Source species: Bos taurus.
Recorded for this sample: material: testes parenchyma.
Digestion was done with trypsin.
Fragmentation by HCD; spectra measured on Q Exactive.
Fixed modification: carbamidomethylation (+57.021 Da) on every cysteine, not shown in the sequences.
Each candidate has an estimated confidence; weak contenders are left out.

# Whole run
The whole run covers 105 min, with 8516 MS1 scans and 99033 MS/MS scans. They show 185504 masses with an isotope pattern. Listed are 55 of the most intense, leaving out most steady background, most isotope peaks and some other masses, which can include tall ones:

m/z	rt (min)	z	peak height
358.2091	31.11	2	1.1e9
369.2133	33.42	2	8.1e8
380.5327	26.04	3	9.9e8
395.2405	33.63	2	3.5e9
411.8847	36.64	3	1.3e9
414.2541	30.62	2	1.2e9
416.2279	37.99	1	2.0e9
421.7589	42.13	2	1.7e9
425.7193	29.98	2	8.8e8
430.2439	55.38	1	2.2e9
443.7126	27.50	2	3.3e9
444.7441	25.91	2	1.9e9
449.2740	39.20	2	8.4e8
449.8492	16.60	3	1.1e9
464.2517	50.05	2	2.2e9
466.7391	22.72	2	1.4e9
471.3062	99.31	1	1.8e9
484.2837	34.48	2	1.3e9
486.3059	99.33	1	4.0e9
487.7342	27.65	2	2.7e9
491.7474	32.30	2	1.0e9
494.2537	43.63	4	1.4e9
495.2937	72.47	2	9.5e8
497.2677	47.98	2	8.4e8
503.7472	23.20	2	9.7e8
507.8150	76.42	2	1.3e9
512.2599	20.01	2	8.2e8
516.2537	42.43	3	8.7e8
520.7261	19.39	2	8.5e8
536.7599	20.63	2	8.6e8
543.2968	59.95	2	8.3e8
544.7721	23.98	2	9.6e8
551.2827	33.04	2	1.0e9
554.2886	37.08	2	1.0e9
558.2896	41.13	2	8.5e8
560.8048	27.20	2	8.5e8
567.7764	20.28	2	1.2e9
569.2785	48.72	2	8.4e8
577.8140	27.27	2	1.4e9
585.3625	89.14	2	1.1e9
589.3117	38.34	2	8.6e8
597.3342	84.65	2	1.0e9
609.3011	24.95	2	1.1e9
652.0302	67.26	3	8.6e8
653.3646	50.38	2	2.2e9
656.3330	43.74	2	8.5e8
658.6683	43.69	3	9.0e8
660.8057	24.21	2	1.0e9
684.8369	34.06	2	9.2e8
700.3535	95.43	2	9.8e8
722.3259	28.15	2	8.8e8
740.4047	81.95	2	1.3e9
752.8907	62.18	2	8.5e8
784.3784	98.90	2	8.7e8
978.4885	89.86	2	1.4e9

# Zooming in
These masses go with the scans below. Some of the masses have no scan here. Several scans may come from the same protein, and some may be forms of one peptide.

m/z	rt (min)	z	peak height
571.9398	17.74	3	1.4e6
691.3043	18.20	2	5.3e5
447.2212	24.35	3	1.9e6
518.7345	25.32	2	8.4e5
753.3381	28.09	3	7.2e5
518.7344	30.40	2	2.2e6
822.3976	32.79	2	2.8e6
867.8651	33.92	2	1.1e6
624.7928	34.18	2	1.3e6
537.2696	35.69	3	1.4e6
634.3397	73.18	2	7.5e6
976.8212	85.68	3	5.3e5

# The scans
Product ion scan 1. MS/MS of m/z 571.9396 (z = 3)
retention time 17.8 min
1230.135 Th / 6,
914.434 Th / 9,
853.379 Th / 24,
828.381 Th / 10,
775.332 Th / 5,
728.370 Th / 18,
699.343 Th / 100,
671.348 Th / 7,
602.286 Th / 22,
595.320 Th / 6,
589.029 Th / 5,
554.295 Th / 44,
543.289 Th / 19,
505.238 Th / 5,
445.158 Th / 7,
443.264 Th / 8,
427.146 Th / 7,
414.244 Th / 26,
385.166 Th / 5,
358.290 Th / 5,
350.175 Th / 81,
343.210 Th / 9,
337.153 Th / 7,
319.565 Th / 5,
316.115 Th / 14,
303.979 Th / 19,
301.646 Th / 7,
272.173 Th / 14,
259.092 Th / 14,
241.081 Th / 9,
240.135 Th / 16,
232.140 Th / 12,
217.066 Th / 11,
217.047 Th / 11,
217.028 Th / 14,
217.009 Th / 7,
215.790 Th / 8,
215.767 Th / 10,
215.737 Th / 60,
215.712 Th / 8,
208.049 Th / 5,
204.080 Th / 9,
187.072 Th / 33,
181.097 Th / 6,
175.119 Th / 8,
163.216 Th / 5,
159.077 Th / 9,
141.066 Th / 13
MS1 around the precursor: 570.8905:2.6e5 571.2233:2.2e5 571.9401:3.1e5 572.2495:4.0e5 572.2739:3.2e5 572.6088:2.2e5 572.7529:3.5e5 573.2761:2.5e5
Assigned peaks: 175.119 -> y1+ +R, 272.173 -> y2+ +P, 343.210 -> y3+ +A, 414.244 -> y4+ +A, 543.289 -> y5+ +E, 671.348 -> y6+ +Q, 728.370 -> y7+ +G, 914.434 -> y9+ +GE, 240.135 -> b2-H2O+
Suggested sequence: EKPTADSAGEGQEAAPR (almost certain)

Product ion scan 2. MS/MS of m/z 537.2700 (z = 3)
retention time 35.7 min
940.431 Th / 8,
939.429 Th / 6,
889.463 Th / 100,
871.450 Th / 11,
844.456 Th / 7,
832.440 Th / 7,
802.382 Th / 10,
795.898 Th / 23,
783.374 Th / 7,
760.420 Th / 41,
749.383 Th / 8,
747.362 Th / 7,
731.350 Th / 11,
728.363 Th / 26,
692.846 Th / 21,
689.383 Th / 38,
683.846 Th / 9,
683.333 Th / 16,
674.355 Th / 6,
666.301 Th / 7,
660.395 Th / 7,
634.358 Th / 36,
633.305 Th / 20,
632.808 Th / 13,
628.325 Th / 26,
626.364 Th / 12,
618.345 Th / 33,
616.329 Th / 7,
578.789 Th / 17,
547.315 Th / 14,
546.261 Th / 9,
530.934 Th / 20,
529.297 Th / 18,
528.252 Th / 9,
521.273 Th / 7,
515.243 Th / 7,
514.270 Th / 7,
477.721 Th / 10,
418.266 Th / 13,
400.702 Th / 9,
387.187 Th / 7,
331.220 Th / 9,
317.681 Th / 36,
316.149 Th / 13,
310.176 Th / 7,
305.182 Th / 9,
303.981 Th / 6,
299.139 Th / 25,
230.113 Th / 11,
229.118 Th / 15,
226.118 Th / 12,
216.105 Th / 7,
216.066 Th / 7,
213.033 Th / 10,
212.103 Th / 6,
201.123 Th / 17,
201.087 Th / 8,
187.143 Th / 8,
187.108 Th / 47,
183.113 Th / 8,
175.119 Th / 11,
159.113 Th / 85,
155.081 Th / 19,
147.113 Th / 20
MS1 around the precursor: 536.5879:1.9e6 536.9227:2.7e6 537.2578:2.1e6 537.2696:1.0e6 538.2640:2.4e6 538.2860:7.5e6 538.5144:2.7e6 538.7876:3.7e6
Assigned peaks: 175.119 -> y1+ +R, 331.220 -> y2+ +R, 400.702 -> y7++, 514.270 -> y9++ +NI, 578.789 -> y10++ +E, 628.325 -> y11++ +V, 692.846 -> y12++ +E, 728.363 -> y13++ +A, 155.081 -> b2+ +GP, 226.118 -> b3+ +A, 783.374 -> y7-NH3+
Suggested sequence: GPAEVENIPADADRR (almost certain)

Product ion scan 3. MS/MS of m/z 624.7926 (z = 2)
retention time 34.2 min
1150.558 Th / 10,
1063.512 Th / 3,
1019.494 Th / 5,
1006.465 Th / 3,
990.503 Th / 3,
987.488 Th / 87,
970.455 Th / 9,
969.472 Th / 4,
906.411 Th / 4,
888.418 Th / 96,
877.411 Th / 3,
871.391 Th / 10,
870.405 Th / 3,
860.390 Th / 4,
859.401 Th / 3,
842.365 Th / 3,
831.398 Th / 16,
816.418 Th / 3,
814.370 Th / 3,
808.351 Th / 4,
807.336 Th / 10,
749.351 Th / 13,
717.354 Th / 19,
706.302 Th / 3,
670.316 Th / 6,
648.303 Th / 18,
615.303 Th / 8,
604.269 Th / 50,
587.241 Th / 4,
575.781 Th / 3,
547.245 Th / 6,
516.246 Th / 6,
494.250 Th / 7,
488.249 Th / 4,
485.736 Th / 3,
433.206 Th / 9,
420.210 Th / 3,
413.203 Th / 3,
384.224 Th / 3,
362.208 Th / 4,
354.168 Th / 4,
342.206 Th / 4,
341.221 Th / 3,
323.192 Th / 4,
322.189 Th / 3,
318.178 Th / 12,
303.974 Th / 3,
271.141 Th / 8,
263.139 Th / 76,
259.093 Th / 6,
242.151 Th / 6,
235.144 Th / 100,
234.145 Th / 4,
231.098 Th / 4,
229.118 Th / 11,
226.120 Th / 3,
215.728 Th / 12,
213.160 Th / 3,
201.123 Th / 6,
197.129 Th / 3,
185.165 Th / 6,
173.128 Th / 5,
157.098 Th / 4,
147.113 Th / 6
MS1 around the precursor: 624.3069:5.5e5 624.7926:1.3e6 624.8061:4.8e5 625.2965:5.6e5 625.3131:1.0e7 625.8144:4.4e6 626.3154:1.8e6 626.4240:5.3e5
Assigned peaks: 147.113 -> y1+ +K, 234.145 -> y2+ +S, 420.210 -> y4+ +GE, 648.303 -> y6+ +PM, 749.351 -> y7+ +T, 877.411 -> y8+ +Q, 990.503 -> y9+ +L, 259.093 -> b2+ +EE, 859.401 -> y8-H2O+, 860.390 -> y8-NH3+, 354.168 -> b3-H2O+, 231.098 -> a2+
Suggested sequence: EELQTPMGESK (highly likely)

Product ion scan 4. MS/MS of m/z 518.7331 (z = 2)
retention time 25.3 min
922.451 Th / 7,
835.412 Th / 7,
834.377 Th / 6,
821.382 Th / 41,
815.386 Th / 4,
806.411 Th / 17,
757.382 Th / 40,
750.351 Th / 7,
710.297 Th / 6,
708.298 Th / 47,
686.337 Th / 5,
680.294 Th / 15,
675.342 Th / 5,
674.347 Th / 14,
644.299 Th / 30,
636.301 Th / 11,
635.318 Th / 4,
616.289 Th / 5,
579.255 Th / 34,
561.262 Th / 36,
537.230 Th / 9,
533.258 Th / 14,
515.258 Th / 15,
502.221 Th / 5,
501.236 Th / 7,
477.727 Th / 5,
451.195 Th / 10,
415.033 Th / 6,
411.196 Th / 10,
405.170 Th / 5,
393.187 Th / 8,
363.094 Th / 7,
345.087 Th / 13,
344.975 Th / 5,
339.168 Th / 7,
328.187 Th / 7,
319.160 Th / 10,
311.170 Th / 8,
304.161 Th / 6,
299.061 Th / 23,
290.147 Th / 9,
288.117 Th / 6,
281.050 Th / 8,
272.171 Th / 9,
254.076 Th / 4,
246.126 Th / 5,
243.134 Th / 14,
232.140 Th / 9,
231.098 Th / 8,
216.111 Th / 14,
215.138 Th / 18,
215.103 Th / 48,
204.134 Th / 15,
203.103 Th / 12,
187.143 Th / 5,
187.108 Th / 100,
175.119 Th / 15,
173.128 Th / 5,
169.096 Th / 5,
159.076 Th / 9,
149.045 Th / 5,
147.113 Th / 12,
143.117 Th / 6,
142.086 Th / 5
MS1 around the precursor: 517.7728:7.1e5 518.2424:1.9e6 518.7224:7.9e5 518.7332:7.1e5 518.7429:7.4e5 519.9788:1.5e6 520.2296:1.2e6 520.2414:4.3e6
Assigned peaks: 147.113 -> y1+ +K, 204.134 -> y2+ +G, 319.160 -> y3+ +D, 533.258 -> y5+ +DV, 680.294 -> y6+ +M(+15.99), 187.108 -> y2-NH3+, 616.289 -> y6-CH4SO+, 339.168 -> b4-H2O+, 159.076 -> a2+
Suggested sequence: EGGLM(+15.99)DVDGK (almost certain)
Probably mixed in: DVLEQM(+15.99)ER (2+), giving 175.119 -> y1+, 215.103 -> b2+, 304.161 -> y2+, 328.187 -> b3+, 451.195 -> y3+, 579.255 -> y4+, 708.298 -> y5+, 821.382 -> y6+

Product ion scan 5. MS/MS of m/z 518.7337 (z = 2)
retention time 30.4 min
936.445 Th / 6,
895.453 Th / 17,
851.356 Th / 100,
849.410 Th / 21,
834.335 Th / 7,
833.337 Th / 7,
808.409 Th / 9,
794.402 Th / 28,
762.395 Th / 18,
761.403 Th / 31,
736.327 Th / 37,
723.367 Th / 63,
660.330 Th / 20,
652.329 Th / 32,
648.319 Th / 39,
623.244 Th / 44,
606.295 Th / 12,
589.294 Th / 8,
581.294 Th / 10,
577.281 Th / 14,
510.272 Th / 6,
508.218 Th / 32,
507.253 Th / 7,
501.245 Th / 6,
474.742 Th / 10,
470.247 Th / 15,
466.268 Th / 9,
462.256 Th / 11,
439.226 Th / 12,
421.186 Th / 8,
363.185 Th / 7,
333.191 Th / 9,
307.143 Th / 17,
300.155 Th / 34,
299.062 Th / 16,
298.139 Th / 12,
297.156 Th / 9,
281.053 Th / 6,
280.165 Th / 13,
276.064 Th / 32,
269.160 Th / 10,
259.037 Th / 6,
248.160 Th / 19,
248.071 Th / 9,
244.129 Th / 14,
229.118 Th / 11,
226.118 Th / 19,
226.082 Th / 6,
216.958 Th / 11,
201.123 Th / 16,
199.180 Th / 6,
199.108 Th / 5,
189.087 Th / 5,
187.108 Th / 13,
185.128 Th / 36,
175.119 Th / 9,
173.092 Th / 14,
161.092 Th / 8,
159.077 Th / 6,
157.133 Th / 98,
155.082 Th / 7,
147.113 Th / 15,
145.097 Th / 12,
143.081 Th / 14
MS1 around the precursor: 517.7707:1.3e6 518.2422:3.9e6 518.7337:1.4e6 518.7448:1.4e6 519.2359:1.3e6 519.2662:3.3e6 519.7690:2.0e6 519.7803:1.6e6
Assigned peaks: 147.113 -> y1+ +K, 248.160 -> y2+ +T, 363.185 -> y3+ +D, 462.256 -> y4+ +V, 577.281 -> y5+ +D, 648.319 -> y6+ +A, 761.403 -> y7+ +L, 276.064 -> b2+ +DC, 248.071 -> a2+
Suggested sequence: DCLADVDTK (almost certain)

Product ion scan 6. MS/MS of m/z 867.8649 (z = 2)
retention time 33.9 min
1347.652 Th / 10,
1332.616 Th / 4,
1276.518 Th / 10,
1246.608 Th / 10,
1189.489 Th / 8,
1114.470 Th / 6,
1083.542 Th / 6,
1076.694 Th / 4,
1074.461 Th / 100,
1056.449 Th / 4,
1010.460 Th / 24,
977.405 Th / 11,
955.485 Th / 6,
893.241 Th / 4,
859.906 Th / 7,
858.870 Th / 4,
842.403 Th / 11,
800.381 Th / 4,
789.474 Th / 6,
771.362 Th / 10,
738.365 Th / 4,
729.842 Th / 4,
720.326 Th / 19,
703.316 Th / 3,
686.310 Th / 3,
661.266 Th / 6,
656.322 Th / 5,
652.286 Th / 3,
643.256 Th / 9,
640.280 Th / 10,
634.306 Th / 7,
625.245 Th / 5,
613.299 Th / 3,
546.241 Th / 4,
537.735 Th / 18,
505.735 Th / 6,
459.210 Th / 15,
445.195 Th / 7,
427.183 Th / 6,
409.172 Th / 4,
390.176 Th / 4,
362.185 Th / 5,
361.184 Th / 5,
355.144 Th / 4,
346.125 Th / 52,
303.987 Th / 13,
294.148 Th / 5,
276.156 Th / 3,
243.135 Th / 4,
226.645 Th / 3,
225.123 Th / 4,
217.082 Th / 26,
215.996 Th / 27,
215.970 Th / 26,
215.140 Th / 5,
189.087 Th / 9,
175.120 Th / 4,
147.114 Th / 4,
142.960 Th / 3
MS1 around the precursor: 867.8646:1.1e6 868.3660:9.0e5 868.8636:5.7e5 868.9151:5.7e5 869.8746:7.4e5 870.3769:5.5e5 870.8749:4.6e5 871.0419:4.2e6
Assigned peaks: 147.114 -> y1+ +K, 294.148 -> y2+ +M(+15.99), 720.326 -> y6+, 977.405 -> y8+ +PC, 1074.461 -> y9+ +P, 537.735 -> y9++, 1189.489 -> y10+ +D, 1276.518 -> y11+ +S, 217.082 -> b2+ +SE, 346.125 -> b3+ +E, 459.210 -> b4+ +L, 546.241 -> b5+ +S, 661.266 -> b6+ +D, 656.322 -> y6-CH4SO+, 1010.460 -> y9-CH4SO+, 1056.449 -> y9-H2O+, 505.735 -> y9-CH4SO++, 643.256 -> b6-H2O+, 189.087 -> a2+, 215.140 -> internal EL-CO, 225.123 -> internal EL-H2O, 243.135 -> internal EL, 355.144 -> internal PPC, 427.183 -> internal PAEE, 445.195 -> internal ELSD
Suggested sequence: SEELSDPPCPAEEM(+15.99)K (almost certain)

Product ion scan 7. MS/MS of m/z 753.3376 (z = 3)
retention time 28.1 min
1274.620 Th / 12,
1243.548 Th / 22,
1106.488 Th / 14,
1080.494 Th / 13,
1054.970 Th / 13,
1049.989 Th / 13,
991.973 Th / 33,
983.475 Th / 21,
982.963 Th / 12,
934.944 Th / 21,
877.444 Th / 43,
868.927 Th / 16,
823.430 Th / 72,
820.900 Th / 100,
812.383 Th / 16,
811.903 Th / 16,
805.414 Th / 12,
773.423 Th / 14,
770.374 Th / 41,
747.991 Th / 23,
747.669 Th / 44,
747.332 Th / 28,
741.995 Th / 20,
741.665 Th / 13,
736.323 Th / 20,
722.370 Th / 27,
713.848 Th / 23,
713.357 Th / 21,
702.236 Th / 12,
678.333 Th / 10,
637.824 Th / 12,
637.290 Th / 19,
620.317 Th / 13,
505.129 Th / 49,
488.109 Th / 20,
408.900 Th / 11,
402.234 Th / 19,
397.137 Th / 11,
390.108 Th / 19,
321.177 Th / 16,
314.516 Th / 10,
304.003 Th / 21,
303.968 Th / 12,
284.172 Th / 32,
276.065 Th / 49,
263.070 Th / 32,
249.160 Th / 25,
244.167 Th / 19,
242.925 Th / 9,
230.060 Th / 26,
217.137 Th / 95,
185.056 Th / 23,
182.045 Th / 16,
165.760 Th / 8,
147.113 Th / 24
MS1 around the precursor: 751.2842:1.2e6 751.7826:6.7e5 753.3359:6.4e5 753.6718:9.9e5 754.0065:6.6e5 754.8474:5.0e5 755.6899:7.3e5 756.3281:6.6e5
Assigned peaks: 147.113 -> y1+ +K, 284.172 -> y2+ +H, 823.430 -> y7+, 620.317 -> y11++, 713.357 -> y13++ +AD, 770.374 -> y14++ +N, 820.900 -> y15++ +T, 877.444 -> y16++ +L, 934.944 -> y17++ +D, 991.973 -> y18++ +N, 276.065 -> b2+ +CD, 390.108 -> b3+ +N, 505.129 -> b4+ +D, 805.414 -> y7-H2O+, 812.383 -> y15-NH3++, 868.927 -> y16-NH3++, 982.963 -> y18-H2O++, 488.109 -> b4-NH3+, 702.236 -> b6-NH3+, 747.332 -> prec-H2O+++, 747.669 -> prec-NH3+++
Suggested sequence: CDNDLTNADSNSKPEEAIHK (almost certain)

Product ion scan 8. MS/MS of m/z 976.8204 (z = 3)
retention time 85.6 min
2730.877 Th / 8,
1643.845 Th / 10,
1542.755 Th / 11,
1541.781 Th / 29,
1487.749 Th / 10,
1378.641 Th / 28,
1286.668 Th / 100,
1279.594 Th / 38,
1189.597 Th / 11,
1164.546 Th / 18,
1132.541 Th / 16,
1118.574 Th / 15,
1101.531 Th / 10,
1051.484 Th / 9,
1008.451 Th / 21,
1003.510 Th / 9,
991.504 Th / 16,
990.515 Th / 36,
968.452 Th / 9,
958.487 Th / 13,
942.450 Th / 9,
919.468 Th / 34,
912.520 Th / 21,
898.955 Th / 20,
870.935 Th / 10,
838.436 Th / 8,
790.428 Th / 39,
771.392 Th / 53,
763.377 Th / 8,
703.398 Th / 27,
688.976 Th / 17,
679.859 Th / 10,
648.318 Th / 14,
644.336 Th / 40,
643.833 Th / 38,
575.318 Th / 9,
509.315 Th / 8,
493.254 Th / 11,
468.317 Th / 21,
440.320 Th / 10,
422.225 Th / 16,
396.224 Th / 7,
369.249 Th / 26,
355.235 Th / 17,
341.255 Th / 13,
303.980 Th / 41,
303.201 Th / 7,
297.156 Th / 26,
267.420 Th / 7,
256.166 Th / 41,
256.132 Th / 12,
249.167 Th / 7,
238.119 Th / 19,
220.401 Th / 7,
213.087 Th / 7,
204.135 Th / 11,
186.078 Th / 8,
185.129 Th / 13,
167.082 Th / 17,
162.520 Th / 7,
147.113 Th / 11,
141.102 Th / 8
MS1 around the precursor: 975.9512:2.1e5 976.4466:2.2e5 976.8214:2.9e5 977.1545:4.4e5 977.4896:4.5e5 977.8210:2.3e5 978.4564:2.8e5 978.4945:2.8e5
Assigned peaks: 147.113 -> y1+ +K, 422.225 -> y4+ +STS, 703.398 -> y7+ +PLA, 790.428 -> y8+ +S, 919.468 -> y9+ +E, 990.515 -> y10+ +A, 1118.574 -> y11+ +Q, 1286.668 -> y13+ +PA, 643.833 -> y13++, 1541.781 -> y16+ +PSA, 771.392 -> y16++, 898.955 -> y19++ +GPT, 185.129 -> b2+ +AL, 256.166 -> b3+ +A, 369.249 -> b4+ +L, 468.317 -> b5+ +V, 1003.510 -> b10+, 1132.541 -> b11+ +E, 1101.531 -> y11-NH3+, 838.436 -> b9-H2O+, 341.255 -> a4+, 440.320 -> a5+, 297.156 -> internal PAQ, 644.336 -> y13++ M+1
Suggested sequence: ALALVSADDFEGPTPSAPAQAESPLASTSK (almost certain)
Probably mixed in: VSQFLVDGVCTVANCVGK (2+), giving 204.135 -> y2+, 303.201 -> y3+, 575.318 -> b5+, 648.318 -> y6+, 1164.546 -> y11+, 1378.641 -> y13+

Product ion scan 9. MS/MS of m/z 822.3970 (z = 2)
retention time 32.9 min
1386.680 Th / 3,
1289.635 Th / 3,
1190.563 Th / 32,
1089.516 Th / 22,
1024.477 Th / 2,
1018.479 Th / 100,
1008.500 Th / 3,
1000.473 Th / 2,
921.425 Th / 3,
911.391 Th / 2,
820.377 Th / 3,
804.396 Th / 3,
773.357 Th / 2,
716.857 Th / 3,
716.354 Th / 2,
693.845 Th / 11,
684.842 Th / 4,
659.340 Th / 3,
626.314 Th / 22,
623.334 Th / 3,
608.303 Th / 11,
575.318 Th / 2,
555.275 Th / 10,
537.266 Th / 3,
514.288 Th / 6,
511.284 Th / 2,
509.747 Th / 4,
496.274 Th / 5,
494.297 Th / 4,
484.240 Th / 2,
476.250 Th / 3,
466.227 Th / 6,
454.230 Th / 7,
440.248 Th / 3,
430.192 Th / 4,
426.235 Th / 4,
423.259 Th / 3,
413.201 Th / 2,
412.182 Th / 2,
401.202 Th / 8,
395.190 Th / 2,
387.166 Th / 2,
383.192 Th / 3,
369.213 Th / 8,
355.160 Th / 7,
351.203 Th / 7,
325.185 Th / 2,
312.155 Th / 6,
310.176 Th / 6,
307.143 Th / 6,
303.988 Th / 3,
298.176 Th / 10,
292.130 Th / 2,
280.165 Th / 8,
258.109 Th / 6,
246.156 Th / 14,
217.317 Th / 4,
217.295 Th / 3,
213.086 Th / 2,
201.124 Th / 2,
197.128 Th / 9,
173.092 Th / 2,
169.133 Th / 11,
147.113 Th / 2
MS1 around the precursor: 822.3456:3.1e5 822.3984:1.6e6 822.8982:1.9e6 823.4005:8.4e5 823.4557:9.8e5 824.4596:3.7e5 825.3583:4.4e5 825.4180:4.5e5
Assigned peaks: 246.156 -> y2+ +AR, 820.377 -> y8+, 921.425 -> y9+ +T, 1018.479 -> y10+ +P, 509.747 -> y10++, 1089.516 -> y11+ +A, 1190.563 -> y12+ +T, 1289.635 -> y13+ +V, 1386.680 -> y14+ +P, 693.845 -> y14++, 258.109 -> b3+ +AAD, 355.160 -> b4+ +P, 454.230 -> b5+ +V, 555.275 -> b6+ +T, 626.314 -> b7+ +A, 1000.473 -> y10-H2O+, 684.842 -> y14-H2O++, 537.266 -> b6-H2O+, 608.303 -> b7-H2O+, 426.235 -> a5+, 169.133 -> internal PV-CO, 173.092 -> internal TA, 197.128 -> internal PV, 201.124 -> internal VT, 213.086 -> internal DP, 280.165 -> internal PVT-H2O, 298.176 -> internal PVT, 312.155 -> internal DPV, 369.213 -> internal PVTA, 383.192 -> internal ADPV, 413.201 -> internal DPVT
Suggested sequence: AADPVTAPTGTTEADAR (almost certain)

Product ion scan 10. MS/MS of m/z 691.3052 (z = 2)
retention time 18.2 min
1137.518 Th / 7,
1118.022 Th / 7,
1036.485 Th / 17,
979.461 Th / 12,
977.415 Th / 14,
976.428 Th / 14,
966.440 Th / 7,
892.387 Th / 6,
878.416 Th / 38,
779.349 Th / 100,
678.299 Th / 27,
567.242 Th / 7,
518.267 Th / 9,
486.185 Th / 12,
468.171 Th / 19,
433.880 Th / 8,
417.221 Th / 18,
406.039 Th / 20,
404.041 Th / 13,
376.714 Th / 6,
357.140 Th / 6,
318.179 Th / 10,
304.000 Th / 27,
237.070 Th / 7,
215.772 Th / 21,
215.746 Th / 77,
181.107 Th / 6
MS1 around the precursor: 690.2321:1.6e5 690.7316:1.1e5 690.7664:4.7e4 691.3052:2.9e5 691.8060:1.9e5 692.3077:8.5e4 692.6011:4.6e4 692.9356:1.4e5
Assigned peaks: 417.221 -> y5+, 518.267 -> y6+ +T, 678.299 -> y7+ +C, 779.349 -> y8+ +T, 878.416 -> y9+ +V, 979.461 -> y10+ +T, 1036.485 -> y11+ +G, 486.185 -> b5-H2O+
Suggested sequence: ESEGTVTCTGAGGR (almost certain)

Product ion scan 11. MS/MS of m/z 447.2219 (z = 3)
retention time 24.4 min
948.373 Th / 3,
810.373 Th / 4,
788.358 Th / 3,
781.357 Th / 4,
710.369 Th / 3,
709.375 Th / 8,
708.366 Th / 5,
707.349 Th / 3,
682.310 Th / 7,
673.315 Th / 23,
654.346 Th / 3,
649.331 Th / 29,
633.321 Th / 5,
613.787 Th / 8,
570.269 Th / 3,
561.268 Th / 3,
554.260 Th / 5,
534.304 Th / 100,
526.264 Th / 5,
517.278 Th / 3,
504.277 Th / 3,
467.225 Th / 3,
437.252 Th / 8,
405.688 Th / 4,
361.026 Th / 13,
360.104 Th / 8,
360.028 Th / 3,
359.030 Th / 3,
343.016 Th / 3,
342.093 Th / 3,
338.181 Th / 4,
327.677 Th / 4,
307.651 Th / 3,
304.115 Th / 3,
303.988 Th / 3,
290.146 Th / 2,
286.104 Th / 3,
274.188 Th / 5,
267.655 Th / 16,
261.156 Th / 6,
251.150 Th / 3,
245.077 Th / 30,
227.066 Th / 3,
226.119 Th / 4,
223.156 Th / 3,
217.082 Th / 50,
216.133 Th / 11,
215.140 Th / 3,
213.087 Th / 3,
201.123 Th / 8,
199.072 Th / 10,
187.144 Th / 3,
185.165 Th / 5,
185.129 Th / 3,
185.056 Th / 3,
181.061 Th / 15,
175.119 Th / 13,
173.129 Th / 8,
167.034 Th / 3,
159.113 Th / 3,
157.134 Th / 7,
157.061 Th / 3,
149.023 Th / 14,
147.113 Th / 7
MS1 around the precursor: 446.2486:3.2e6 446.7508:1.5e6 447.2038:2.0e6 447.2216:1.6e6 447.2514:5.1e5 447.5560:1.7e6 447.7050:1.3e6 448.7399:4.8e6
Assigned peaks: 147.113 -> y1+ +K, 261.156 -> y2+ +N, 673.315 -> y6+, 810.373 -> y7+ +H, 405.688 -> y7++, 570.269 -> y10++ +ESL, 613.787 -> y11++ +S, 201.123 -> b2+ +LS, 561.268 -> y10-H2O++, 649.331 -> b6-H2O+, 173.129 -> a2+
Suggested sequence: LSESLHPADENK (almost certain)

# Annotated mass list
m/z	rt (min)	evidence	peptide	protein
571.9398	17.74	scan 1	EKPTADSAGEGQEAAPR	BOD1L1
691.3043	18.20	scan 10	ESEGTVTCTGAGGR	BOD1L1
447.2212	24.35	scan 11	LSESLHPADENK	BOD1L1
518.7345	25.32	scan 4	EGGLM(+15.99)DVDGK	BOD1L1
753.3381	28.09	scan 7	CDNDLTNADSNSKPEEAIHK	BOD1L1
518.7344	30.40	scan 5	DCLADVDTK	BOD1L1
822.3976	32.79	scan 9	AADPVTAPTGTTEADAR	BOD1L1
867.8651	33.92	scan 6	SEELSDPPCPAEEM(+15.99)K	BOD1L1
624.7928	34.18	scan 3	EELQTPMGESK	BOD1L1
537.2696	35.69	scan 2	GPAEVENIPADADRR	BOD1L1
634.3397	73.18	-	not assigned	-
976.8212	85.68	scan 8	ALALVSADDFEGPTPSAPAQAESPLASTSK	BOD1L1

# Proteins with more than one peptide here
- Scans 1, 2, 3, 4, 5, 6, 7, 8, 9, 10 and 11: 11 peptides of Biorientation of chromosomes in cell division 1 like 1 (BOD1L1, A0AAA9T5M5). These scans cover residues 71-79, 258-289, 632-643, 872-891, 1161-1171, 1401-1410, 1454-1468, 1619-1635, 1714-1727 and 2175-2204 of its 2982 residues.